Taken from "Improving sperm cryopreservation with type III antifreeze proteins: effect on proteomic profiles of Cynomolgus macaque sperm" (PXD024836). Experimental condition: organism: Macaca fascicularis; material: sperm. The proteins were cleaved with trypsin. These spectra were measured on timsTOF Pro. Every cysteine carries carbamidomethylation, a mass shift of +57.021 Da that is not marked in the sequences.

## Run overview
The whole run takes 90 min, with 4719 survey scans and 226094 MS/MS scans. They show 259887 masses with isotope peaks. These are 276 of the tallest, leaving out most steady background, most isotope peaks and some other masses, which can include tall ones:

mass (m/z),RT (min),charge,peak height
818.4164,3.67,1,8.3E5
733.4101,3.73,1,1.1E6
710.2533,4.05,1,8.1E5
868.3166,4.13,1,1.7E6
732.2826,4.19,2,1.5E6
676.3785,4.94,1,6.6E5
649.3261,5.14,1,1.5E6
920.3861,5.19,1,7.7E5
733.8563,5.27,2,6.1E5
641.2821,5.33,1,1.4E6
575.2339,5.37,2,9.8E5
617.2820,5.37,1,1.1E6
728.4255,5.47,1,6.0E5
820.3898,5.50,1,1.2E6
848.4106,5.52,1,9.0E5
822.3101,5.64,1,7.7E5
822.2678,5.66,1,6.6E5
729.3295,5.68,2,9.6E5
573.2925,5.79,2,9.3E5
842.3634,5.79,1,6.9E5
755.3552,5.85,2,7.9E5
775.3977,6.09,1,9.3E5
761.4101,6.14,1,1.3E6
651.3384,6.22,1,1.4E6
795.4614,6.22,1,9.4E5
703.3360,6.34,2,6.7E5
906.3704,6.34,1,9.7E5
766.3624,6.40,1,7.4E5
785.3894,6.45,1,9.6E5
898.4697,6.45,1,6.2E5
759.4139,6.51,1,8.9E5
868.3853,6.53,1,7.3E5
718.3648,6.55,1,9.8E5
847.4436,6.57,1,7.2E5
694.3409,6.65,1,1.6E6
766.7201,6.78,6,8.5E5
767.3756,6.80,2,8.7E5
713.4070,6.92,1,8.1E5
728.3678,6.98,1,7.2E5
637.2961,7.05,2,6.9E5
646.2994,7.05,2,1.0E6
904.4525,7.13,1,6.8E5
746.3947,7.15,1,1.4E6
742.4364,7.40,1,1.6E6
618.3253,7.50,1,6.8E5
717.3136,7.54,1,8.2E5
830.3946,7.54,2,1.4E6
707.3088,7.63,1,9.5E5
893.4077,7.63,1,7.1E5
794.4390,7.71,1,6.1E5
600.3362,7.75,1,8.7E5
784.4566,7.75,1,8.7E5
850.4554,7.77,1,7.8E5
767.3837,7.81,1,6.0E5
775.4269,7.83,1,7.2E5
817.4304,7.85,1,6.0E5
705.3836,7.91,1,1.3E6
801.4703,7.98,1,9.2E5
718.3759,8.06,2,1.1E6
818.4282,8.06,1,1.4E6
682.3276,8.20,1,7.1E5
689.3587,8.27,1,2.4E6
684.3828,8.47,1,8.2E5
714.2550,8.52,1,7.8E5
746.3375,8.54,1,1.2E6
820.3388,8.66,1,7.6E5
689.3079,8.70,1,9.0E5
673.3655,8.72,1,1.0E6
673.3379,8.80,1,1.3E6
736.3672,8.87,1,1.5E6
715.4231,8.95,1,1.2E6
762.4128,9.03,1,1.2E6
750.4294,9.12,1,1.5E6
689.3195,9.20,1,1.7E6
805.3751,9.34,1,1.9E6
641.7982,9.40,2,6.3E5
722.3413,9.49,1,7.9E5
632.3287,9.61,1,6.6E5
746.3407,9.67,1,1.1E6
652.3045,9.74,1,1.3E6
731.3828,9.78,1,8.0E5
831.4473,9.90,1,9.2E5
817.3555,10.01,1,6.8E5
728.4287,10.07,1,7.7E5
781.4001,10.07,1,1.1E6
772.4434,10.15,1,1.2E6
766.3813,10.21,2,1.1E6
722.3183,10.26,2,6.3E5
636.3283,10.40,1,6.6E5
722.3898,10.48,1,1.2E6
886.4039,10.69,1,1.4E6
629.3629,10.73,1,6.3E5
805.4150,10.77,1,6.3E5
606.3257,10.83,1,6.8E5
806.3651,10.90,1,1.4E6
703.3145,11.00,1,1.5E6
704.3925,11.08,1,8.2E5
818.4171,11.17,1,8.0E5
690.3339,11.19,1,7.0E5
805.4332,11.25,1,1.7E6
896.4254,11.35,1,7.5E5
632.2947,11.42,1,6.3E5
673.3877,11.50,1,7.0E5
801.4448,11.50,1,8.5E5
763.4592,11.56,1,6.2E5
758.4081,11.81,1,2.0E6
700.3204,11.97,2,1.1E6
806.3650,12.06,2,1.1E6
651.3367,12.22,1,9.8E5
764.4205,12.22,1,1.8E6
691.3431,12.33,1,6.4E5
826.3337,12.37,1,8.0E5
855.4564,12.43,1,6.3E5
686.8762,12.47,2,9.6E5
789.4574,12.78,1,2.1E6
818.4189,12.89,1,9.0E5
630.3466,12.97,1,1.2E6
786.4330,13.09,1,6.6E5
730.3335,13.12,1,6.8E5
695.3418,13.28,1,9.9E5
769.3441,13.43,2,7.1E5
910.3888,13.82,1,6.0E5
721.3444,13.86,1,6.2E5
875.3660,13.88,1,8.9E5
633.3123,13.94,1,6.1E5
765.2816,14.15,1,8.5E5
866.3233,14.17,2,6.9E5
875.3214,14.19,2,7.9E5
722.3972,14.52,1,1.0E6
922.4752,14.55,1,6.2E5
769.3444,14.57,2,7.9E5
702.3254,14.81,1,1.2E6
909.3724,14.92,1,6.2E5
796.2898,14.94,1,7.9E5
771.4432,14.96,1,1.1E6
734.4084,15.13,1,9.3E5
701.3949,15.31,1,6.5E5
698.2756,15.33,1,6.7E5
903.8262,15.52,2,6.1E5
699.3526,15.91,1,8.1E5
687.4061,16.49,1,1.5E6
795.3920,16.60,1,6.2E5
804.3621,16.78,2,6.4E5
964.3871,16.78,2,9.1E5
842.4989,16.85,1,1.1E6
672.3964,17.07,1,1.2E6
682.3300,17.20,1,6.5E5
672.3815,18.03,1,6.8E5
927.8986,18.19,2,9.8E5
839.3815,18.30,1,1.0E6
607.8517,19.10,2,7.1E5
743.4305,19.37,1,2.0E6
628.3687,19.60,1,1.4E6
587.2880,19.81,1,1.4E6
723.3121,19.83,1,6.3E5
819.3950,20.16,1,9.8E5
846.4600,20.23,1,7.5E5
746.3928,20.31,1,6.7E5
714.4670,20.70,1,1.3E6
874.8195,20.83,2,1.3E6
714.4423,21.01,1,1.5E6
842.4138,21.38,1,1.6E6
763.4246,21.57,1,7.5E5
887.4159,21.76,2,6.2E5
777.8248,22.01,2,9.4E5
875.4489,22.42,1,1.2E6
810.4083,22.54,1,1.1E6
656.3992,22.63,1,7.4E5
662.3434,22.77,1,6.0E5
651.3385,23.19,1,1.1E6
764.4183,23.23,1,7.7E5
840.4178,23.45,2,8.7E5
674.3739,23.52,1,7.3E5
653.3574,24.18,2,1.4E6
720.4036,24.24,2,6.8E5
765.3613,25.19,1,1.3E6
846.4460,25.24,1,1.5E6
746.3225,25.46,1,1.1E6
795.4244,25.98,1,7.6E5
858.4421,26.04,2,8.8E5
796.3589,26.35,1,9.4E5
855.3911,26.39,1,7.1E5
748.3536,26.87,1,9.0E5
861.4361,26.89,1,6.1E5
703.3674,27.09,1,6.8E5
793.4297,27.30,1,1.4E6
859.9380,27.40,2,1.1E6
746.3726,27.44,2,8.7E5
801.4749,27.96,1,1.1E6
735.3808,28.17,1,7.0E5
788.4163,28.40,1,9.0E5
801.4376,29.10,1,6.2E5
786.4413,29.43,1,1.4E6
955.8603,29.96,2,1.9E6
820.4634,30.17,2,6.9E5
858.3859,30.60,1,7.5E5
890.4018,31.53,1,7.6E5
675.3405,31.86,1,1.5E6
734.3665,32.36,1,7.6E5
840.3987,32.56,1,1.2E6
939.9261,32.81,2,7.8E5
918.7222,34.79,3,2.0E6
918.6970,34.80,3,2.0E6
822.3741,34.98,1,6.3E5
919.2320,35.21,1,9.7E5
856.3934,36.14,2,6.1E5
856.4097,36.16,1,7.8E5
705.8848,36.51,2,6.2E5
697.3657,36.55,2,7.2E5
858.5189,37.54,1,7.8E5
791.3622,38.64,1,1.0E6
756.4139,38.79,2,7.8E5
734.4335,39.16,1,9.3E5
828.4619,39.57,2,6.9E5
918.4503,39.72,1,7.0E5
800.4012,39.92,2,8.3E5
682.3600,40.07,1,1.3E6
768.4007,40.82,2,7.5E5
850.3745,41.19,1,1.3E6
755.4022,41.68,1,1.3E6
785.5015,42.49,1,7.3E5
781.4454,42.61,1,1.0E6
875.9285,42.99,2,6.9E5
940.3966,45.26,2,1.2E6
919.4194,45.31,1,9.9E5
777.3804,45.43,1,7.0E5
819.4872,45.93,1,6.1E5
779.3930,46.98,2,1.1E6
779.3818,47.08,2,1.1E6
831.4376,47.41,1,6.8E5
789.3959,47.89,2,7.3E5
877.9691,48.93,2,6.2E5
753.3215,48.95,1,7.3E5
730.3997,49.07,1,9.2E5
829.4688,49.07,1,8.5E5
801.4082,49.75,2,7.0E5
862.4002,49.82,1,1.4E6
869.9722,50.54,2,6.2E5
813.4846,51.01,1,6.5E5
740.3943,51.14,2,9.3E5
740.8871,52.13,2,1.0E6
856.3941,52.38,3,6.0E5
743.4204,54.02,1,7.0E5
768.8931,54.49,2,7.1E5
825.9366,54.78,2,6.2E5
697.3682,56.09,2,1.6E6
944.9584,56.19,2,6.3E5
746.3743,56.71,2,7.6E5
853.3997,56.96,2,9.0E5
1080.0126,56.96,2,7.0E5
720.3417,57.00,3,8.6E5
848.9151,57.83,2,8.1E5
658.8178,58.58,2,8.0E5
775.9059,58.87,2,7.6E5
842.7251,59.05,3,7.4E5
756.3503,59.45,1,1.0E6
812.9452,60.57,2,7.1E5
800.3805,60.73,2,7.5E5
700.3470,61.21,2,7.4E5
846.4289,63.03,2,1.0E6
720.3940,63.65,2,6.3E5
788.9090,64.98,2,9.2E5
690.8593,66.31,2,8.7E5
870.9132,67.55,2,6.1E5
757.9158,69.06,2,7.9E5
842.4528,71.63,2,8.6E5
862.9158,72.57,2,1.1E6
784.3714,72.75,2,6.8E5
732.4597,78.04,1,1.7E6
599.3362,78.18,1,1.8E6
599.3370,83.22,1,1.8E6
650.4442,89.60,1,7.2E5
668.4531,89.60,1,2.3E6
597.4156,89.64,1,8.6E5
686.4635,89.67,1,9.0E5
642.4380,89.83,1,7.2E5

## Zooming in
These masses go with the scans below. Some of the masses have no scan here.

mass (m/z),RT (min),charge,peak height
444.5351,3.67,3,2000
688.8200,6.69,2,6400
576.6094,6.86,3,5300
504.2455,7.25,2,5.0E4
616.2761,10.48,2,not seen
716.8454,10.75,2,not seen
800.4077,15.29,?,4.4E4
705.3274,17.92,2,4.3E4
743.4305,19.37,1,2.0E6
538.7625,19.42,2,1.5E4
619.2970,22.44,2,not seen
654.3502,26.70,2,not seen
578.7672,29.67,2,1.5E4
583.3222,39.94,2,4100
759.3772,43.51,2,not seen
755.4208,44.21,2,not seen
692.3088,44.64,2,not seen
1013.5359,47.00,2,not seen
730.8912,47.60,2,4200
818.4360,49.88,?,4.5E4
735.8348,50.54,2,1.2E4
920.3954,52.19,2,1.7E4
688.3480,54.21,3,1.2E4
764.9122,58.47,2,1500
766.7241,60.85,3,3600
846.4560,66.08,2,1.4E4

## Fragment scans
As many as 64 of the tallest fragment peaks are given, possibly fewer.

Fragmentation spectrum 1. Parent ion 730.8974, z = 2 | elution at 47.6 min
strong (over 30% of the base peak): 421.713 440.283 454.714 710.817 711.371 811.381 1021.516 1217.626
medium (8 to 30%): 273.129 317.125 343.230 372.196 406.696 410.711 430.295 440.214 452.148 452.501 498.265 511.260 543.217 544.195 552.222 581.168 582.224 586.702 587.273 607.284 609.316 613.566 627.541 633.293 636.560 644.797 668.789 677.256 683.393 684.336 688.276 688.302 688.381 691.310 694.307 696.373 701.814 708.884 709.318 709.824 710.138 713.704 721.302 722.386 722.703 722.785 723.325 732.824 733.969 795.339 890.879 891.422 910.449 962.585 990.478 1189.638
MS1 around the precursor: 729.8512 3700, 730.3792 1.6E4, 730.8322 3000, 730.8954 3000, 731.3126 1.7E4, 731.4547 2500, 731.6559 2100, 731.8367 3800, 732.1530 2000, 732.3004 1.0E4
ID: no peptide assigned

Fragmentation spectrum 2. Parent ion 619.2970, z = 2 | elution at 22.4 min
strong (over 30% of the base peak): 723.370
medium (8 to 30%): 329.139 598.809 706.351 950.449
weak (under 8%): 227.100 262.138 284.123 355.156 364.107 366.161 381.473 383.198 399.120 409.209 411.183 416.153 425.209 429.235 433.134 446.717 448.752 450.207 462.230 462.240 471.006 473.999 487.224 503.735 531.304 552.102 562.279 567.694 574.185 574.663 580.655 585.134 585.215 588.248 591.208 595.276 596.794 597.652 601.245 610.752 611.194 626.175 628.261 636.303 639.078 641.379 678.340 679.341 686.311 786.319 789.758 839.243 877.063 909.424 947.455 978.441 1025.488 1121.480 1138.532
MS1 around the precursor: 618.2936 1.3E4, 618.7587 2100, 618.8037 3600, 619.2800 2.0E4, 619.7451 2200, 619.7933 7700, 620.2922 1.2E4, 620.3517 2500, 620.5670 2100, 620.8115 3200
ID: VDNWPENHVK (prob. 45%)
Fragment annotation:
- 416.15: internal DNW
- 446.72: y7-NH3++
- 503.74: y8-NH3++
- 706.35: y6-NH3
- 723.37: y6
- 1121.48: y9-NH3
- 1138.53: y9

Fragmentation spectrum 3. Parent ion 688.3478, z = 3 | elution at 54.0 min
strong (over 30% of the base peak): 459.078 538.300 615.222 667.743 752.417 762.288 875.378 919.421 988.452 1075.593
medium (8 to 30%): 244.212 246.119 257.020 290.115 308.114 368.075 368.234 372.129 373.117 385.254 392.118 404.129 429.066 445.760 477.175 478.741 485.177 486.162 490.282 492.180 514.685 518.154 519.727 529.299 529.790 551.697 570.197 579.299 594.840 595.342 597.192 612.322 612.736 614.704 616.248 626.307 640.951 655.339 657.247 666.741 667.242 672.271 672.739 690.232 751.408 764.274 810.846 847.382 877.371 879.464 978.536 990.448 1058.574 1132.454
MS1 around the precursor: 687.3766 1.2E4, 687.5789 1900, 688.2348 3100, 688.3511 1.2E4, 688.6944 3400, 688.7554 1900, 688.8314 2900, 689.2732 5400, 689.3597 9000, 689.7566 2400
ID: M[Oxidation]IPCD[Dehydrated]FLIPVQTQHPIR (prob. 85%)
Fragment annotation:
- 385.25: y3
- 529.30: y9-H2O++
- 529.79: y9-NH3++
- 538.30: y9++
- 594.84: y10++
- 595.34: y10++ isotope
- 615.22: b5
- 751.41: y6
- 762.29: b6
- 875.38: b7
- 879.46: y7
- 978.54: y8
- 988.45: b8
- 1058.57: y9-NH3
- 1075.59: y9

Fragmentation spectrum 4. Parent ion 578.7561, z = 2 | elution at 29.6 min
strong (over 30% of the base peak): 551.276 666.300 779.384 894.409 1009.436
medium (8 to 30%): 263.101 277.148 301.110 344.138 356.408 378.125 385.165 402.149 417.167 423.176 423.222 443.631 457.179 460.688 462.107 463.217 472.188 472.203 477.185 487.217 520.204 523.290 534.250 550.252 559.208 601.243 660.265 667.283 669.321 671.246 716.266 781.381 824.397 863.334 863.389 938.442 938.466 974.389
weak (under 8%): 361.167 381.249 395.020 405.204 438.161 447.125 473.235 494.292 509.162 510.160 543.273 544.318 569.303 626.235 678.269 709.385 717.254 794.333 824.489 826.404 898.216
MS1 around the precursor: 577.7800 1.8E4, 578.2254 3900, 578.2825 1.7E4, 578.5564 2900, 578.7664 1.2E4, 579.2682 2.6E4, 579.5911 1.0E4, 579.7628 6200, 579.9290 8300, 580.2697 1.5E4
ID: FDDIDQEFK (prob. 99%)
Fragment annotation:
- 263.10: b2
- 277.15: y2-NH3
- 378.13: b3
- 405.20: y3-H2O
- 423.22: y3
- 534.25: y4-NH3
- 551.28: y4
- 666.30: y5
- 779.38: y6
- 863.33: b7
- 894.41: y7
- 1009.44: y8

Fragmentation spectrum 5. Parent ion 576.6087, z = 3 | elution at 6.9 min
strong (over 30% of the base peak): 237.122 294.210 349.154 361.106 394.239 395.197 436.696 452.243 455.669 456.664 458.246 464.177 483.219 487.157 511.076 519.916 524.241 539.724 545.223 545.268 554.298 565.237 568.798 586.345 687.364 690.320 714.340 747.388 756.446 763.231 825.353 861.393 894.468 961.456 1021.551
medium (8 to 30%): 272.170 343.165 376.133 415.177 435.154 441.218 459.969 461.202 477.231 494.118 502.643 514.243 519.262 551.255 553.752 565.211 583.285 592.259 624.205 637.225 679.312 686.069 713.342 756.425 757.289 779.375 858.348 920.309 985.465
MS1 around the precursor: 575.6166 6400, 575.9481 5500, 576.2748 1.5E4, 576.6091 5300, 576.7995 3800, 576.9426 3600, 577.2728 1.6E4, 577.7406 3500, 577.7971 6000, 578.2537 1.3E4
ID: TTTCQDAGHAVKPWR (prob. 80%)
Fragment annotation:
- 441.22: y3-NH3
- 458.25: y3
- 464.18: b4
- 568.80: y10++
- 586.35: y4
- 756.45: y6
- 1021.55: y9

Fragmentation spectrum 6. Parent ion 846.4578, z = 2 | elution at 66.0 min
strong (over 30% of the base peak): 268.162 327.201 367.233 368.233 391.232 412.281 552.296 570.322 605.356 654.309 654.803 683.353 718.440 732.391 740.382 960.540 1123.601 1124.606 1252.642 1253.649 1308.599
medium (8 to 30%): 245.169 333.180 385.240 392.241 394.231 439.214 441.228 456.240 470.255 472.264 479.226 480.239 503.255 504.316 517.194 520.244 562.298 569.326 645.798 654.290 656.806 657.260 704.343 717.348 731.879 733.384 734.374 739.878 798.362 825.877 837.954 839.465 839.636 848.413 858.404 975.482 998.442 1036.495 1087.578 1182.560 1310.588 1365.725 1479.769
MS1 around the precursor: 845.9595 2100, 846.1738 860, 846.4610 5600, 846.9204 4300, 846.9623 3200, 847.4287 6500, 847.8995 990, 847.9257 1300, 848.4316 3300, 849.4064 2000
ID: VLNLEYNQLTIFPK (prob. 99%)
Fragment annotation:
- 327.20: b3
- 391.23: y3
- 470.26: internal LNLE
- 472.26: y8-NH3++
- 504.32: y4
- 552.30: b5-NH3
- 562.30: y9++
- 569.33: b5
- 605.36: y5
- 718.44: y6
- 731.88: y12-NH3++
- 732.39: b6
- 740.38: y12++
- 837.95: precursor-NH3++
- 960.54: y8
- 1087.58: b9
- 1123.60: y9
- 1124.61: y9 isotope
- 1252.64: y10
- 1253.65: y10 isotope
- 1365.73: y11
- 1479.77: y12

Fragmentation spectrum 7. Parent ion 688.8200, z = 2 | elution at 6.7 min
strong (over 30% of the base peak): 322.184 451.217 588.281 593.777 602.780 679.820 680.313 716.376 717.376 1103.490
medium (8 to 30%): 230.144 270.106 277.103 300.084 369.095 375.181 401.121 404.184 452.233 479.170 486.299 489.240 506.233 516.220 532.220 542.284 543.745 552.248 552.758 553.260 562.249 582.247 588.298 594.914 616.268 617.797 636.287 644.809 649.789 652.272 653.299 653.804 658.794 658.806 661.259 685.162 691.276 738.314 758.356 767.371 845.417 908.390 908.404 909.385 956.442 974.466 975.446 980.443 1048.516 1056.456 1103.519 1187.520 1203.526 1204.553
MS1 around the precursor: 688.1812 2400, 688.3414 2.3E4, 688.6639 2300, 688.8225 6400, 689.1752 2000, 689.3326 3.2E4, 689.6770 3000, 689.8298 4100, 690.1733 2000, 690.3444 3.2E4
ID: ATTEEEKHEFR (prob. 99%)
Fragment annotation:
- 322.18: y2
- 532.22: b5
- 543.75: y8-NH3++
- 552.25: y8++
- 588.28: y4
- 593.78: y9-H2O++
- 602.78: y9++
- 653.30: y10++
- 653.80: y10++ isotope
- 661.26: b6
- 679.82: precursor-H2O++
- 680.31: precursor-NH3++
- 716.38: y5
- 845.42: y6
- 908.40: b8-H2O
- 909.39: b8-NH3
- 956.44: y7-H2O
- 974.47: y7
- 1103.49: y8
- 1187.52: y9-NH3
- 1204.55: y9

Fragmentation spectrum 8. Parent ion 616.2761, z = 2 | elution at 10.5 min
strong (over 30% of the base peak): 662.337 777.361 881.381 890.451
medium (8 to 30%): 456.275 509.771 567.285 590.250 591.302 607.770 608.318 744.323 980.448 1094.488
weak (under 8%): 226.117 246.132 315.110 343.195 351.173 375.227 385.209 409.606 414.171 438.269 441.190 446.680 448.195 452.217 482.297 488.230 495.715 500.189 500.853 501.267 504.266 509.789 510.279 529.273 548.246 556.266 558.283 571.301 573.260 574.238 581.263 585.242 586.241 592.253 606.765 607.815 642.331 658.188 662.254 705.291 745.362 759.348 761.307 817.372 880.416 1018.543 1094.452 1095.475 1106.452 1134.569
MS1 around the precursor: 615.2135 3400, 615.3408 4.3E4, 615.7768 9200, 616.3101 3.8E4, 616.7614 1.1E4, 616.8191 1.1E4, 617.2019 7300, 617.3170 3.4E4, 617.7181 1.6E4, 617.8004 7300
ID: HNVHYENYR (prob. 99%)
Fragment annotation:
- 351.17: b3
- 441.19: y6++
- 452.22: y3
- 488.23: b4
- 581.26: y4
- 744.32: y5
- 881.38: y6
- 980.45: y7
- 1094.49: y8

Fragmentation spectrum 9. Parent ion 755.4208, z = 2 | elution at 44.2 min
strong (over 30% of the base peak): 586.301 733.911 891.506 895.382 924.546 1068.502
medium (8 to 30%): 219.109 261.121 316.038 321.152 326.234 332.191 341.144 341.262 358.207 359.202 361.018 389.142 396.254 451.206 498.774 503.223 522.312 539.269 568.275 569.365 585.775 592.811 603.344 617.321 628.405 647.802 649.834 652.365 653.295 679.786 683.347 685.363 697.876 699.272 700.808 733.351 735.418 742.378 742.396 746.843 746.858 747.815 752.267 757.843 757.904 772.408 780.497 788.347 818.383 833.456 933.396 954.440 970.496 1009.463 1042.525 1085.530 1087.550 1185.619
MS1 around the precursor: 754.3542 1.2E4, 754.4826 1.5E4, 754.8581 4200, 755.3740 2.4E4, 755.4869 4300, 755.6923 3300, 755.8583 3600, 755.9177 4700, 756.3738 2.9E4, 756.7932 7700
ID: VLLVDGK[Carbamyl]GVPMPNK (prob. 90%)
Fragment annotation:
- 358.21: y3
- 586.30: y5
- 592.81: y11++
- 685.36: y6
- 742.40: y7
- 924.55: b9
- 970.50: y9
- 1068.50: y10-NH3
- 1085.53: y10

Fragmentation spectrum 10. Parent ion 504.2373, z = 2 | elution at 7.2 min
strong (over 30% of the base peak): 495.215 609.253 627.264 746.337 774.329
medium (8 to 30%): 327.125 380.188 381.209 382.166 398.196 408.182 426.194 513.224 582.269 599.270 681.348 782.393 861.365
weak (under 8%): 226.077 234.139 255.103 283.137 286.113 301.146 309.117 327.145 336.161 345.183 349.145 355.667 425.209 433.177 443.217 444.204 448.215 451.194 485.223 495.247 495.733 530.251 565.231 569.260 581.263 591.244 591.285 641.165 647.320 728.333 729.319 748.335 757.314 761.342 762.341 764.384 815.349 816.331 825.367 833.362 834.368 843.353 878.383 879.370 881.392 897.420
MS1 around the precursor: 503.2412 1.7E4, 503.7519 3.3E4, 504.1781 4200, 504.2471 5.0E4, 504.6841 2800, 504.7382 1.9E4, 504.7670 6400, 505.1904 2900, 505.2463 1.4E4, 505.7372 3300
ID: unknown

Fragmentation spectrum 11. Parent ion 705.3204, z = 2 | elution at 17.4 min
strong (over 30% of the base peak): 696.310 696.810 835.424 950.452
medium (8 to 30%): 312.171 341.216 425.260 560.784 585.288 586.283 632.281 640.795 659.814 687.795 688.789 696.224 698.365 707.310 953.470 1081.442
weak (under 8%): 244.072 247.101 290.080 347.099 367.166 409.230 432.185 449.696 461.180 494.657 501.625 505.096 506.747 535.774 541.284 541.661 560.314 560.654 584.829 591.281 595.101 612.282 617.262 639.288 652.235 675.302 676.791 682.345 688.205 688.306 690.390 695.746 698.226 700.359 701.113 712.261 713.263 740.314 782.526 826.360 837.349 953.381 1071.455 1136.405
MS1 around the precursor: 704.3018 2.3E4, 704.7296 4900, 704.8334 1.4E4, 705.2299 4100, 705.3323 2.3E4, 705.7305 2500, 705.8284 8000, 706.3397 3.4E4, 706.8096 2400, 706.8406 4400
ID: ECGIDHICIHR (prob. 99%)
Fragment annotation:
- 290.08: b2
- 312.17: y2
- 347.10: b3
- 425.26: y3
- 560.78: y9++
- 585.29: y4
- 632.28: y10-NH3++
- 640.80: y10++
- 696.31: precursor-H2O++
- 696.81: precursor-NH3++
- 698.37: y5
- 712.26: b6
- 835.42: y6
- 950.45: y7

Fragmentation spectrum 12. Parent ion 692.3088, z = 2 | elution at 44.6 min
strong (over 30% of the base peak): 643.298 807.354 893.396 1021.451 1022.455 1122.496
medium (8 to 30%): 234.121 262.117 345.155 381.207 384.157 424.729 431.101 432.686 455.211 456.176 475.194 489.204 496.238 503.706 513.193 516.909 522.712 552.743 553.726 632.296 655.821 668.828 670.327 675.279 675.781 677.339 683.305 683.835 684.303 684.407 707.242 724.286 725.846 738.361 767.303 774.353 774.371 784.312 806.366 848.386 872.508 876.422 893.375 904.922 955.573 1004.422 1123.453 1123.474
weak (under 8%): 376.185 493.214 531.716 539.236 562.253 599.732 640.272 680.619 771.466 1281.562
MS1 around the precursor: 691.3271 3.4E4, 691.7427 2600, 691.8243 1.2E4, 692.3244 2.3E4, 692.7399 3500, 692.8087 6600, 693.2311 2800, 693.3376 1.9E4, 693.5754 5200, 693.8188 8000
ID: NFTQSYFDFSK (prob. 99%)
Fragment annotation:
- 234.12: a2
- 262.12: b2
- 345.16: b3-H2O
- 381.21: y3
- 496.24: y4
- 513.19: internal SYFD
- 552.74: y9-H2O++
- 643.30: y5
- 683.31: precursor-H2O++
- 724.29: b6-NH3
- 806.37: y6
- 893.40: y7
- 1004.42: y8-NH3
- 1021.45: y8
- 1022.46: y8 isotope
- 1122.50: y9

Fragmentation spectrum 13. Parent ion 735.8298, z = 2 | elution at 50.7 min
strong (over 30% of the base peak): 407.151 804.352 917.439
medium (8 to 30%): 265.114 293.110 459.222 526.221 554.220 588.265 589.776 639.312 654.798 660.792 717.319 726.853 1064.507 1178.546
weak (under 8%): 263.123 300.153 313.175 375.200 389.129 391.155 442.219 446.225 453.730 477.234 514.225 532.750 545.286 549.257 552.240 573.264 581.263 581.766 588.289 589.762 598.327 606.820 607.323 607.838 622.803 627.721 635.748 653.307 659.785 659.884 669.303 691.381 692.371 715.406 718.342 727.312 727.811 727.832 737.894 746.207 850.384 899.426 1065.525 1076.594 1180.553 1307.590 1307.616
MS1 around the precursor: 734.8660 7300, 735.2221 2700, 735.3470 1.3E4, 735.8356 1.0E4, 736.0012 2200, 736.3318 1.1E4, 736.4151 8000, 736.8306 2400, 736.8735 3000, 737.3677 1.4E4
ID: YENFISEFEHR (prob. 99%)
Fragment annotation:
- 265.11: a2
- 293.11: b2
- 375.20: internal NFI
- 391.16: internal ENF
- 407.15: b3
- 459.22: y7++
- 526.22: a4
- 554.22: b4
- 581.26: y9-NH3++
- 581.77: y9-NH3++ isotope
- 588.29: y4
- 589.78: y9++
- 717.32: y5
- 727.31: precursor-NH3++
- 727.81: precursor-NH3++ isotope
- 804.35: y6
- 899.43: y7-H2O
- 917.44: y7
- 1064.51: y8
- 1178.55: y9
- 1307.59: y10

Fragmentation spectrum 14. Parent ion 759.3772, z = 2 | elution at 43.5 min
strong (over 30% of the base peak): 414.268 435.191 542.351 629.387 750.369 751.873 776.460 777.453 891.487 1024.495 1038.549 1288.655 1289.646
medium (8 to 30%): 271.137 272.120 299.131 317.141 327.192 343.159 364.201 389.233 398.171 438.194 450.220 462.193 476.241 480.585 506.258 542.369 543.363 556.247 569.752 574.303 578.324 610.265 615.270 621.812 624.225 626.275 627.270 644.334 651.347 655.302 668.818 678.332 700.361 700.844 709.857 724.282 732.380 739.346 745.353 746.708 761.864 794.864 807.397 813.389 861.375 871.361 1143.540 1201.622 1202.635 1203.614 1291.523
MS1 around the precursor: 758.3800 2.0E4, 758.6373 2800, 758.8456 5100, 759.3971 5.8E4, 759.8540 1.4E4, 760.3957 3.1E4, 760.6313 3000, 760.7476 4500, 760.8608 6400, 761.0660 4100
ID: TQSYFDFSKPGIK (prob. 99%)
Fragment annotation:
- 299.13: b3-H2O
- 317.14: b3
- 414.27: y4
- 462.19: b4-H2O
- 542.37: y5
- 627.27: b5
- 629.39: y6
- 700.36: y12-NH3++
- 724.28: b6-H2O
- 750.37: precursor-H2O++
- 776.46: y7
- 871.36: b7-H2O
- 891.49: y8
- 1038.55: y9
- 1201.62: y10
- 1202.64: y10 isotope
- 1288.66: y11

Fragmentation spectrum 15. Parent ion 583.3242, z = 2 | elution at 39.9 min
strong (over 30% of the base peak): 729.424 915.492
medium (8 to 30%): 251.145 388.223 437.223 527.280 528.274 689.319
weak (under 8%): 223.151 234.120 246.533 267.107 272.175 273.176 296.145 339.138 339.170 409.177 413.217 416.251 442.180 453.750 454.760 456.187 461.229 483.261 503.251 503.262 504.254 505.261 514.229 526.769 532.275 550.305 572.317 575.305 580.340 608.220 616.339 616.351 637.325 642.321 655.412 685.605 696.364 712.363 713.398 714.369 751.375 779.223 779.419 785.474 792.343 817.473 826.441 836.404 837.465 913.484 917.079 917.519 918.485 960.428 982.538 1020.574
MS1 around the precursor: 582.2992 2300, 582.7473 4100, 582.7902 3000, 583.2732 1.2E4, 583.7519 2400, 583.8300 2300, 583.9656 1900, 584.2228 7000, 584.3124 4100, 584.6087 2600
ID: LHWLLDNVR (prob. 99%)
Fragment annotation:
- 223.15: a2
- 251.15: b2
- 388.22: y3
- 437.22: b3
- 503.26: y4
- 526.77: y8++
- 528.27: internal WLLD
- 550.31: b4
- 616.34: y5
- 729.42: y6
- 915.49: y7

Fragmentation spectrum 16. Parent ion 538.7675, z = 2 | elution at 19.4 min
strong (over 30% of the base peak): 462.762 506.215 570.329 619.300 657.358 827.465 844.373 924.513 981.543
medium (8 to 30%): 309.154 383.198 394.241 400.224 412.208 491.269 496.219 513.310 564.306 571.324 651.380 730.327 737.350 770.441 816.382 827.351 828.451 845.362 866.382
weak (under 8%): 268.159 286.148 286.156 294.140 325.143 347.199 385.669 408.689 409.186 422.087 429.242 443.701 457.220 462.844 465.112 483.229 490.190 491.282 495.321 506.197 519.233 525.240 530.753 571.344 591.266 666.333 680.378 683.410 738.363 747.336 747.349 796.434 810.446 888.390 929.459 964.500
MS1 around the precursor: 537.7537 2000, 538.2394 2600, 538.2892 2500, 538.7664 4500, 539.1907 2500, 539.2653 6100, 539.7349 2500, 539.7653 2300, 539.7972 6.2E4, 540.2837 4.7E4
ID: FLS[Dehydrated]QIESDR (prob. 40%)
Fragment annotation:
- 408.69: y7++
- 506.22: y4
- 571.32: b5
- 619.30: y5
- 730.33: y6-NH3
- 747.35: y6
- 816.38: y7
- 929.46: y8

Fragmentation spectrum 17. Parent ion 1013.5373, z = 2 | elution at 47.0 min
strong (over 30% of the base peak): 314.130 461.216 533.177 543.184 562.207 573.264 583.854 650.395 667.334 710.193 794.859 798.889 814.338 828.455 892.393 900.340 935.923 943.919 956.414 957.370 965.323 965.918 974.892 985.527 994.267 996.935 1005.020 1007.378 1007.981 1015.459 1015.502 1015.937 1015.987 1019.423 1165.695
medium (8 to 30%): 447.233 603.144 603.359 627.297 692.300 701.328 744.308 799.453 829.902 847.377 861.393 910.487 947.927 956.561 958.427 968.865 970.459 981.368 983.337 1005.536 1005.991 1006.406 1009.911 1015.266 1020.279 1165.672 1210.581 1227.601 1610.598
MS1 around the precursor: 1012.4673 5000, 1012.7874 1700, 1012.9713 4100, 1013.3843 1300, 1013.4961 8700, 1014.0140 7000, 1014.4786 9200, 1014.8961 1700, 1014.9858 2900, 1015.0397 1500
ID: LFWGNQDPIRPVSQGALK (prob. 60%)
Fragment annotation:
- 447.23: b3
- 799.45: y8
- 861.39: b7
- 958.43: b8
- 1005.02: precursor-NH3++
- 1165.70: y11
- 1210.58: b10-NH3
- 1227.60: b10

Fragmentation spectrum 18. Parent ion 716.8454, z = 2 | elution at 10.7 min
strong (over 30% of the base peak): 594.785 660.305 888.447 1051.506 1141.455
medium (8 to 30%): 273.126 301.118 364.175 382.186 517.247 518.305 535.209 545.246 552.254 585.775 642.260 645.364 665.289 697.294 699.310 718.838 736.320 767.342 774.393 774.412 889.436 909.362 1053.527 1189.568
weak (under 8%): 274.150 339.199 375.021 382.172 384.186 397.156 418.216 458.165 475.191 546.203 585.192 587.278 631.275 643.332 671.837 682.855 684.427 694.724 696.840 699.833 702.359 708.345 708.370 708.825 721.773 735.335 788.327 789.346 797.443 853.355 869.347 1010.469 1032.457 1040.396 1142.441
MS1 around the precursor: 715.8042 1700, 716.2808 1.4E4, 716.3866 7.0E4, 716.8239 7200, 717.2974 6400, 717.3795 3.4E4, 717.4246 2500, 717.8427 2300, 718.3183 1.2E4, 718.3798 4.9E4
ID: LMHYNEQTLQR (prob. 99%)
Fragment annotation:
- 364.18: b3-H2O
- 382.19: b3
- 517.25: y8-H2O++
- 535.21: internal YNEQ
- 545.25: b4
- 585.78: y9-H2O++
- 594.79: y9++
- 642.26: b5-NH3
- 645.36: y5
- 660.31: y10++
- 708.35: precursor-NH3++
- 774.41: y6
- 788.33: b6
- 888.45: y7
- 1051.51: y8

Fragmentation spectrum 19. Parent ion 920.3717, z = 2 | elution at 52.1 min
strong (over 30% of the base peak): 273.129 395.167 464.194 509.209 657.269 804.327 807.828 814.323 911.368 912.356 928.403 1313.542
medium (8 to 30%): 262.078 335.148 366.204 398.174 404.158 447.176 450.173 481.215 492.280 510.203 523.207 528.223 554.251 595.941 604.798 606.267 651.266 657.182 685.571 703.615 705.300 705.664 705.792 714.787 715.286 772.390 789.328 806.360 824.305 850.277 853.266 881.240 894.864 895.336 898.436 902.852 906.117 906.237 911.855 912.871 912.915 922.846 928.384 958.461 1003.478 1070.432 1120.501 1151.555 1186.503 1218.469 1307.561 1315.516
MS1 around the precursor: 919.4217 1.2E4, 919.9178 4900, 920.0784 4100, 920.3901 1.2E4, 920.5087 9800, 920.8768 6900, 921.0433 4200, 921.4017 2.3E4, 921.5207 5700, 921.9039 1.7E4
ID: EPWNPCELYQGMCR (prob. 90%)
Fragment annotation:
- 335.15: y2
- 395.17: b3-H2O
- 509.21: b4-H2O
- 510.20: b4-NH3
- 523.21: y4
- 606.27: b5-H2O
- 651.27: y5
- 657.27: y10++
- 814.32: y6
- 895.34: b7-H2O
- 911.37: precursor-H2O++
- 911.86: precursor-NH3++
- 912.36: precursor-NH3++ isotope
- 1313.54: y10

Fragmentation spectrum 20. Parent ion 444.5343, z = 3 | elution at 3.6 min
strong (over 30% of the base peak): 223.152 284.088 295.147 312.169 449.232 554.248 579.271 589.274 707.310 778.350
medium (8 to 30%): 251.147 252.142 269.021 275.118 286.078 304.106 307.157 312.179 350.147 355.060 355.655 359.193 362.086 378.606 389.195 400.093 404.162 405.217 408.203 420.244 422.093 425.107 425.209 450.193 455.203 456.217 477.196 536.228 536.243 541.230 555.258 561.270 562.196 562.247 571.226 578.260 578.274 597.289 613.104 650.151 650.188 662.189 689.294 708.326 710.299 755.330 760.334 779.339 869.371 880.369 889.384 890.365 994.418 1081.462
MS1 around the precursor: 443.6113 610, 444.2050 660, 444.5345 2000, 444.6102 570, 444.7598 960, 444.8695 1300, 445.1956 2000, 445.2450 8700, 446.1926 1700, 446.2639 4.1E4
ID: HLSSEAEEHHR (prob. 99%)
Fragment annotation:
- 223.15: a2
- 251.15: b2
- 295.15: y2-NH3
- 312.18: y2
- 404.16: internal EHH
- 425.21: b4
- 449.23: y3
- 536.24: b5-H2O
- 541.23: y9++
- 554.25: b5
- 578.27: y4
- 689.29: y5-H2O
- 707.31: y5
- 760.33: y6-H2O
- 778.35: y6
- 889.38: y7-H2O
- 890.37: y7-NH3
- 994.42: y8
- 1081.46: y9

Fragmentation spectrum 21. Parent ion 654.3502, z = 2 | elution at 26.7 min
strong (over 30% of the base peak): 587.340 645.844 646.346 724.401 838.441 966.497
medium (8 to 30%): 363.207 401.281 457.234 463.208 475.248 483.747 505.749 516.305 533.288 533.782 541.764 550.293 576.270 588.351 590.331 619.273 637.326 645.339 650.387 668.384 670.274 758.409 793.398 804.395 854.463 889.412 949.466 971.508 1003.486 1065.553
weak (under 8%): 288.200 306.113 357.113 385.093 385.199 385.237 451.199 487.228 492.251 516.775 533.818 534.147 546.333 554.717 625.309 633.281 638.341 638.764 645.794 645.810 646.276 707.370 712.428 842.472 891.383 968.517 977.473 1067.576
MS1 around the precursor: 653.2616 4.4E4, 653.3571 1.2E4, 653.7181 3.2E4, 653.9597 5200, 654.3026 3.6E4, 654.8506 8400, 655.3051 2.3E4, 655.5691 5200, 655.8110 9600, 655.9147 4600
ID: ELVQNHADLLR (prob. 99%)
Fragment annotation:
- 288.20: y2
- 401.28: y3
- 451.20: internal QNHA
- 475.25: y8-NH3++
- 483.75: y8++
- 516.31: y4
- 533.29: y9++
- 587.34: y5
- 645.34: precursor-H2O++
- 645.84: precursor-NH3++
- 646.35: precursor-NH3++ isotope
- 707.37: y6-NH3
- 724.40: y6
- 838.44: y7
- 889.41: b8-H2O
- 949.47: y8-NH3
- 966.50: y8
- 1003.49: b9-NH3
- 1065.55: y9

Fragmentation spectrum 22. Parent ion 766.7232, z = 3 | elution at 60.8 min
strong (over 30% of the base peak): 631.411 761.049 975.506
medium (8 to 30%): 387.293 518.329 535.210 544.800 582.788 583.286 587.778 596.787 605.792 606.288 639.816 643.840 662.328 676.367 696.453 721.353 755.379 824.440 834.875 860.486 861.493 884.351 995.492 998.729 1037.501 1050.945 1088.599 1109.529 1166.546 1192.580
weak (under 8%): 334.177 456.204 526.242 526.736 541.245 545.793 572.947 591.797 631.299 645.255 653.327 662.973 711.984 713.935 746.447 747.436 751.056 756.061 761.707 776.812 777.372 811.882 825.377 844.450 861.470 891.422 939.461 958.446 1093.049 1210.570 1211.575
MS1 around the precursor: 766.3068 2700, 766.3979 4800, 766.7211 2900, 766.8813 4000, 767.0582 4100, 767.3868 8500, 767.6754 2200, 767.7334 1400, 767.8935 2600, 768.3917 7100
ID: no reliable match

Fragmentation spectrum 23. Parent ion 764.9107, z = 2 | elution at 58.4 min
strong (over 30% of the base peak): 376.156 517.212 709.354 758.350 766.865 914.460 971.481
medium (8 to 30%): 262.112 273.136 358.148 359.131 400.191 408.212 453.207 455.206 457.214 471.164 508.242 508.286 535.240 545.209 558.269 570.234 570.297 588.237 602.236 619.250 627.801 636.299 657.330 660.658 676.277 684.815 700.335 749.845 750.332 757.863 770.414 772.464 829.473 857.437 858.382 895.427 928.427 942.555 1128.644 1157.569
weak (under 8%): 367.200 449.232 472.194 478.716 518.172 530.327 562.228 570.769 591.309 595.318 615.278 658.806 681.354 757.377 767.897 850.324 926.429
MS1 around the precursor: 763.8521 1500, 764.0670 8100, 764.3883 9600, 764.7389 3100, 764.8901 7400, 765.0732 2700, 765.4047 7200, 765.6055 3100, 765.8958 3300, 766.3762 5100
ID: GNMVANLGELAK[Carbamyl]LR (prob. 30%)
Fragment annotation:
- 455.21: b5-H2O
- 530.33: y4
- 570.23: b6-NH3
- 700.34: b7
- 757.38: b8
- 772.46: y6
- 829.47: y7
- 942.56: y8

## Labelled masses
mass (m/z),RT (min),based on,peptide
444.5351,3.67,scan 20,HLSSEAEEHHR
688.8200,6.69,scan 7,ATTEEEKHEFR
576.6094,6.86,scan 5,TTTCQDAGHAVKPWR (uncertain)
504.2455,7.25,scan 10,unassigned
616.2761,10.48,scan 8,HNVHYENYR
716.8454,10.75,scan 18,LMHYNEQTLQR
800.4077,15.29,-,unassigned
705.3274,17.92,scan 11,ECGIDHICIHR
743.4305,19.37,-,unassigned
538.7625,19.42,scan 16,FLS[Dehydrated]QIESDR (only a guess)
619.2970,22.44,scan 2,VDNWPENHVK (only a guess)
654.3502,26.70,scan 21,ELVQNHADLLR
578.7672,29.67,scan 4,FDDIDQEFK
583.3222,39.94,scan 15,LHWLLDNVR
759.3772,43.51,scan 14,TQSYFDFSKPGIK
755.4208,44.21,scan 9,VLLVDGK[Carbamyl]GVPMPNK
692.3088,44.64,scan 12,NFTQSYFDFSK
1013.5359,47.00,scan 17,LFWGNQDPIRPVSQGALK (uncertain)
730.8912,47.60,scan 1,unassigned
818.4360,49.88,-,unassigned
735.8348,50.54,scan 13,YENFISEFEHR
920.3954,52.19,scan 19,EPWNPCELYQGMCR
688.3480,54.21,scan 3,M[Oxidation]IPCD[Dehydrated]FLIPVQTQHPIR
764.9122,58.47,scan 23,GNMVANLGELAK[Carbamyl]LR (only a guess)
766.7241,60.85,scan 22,unassigned
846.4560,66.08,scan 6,VLNLEYNQLTIFPK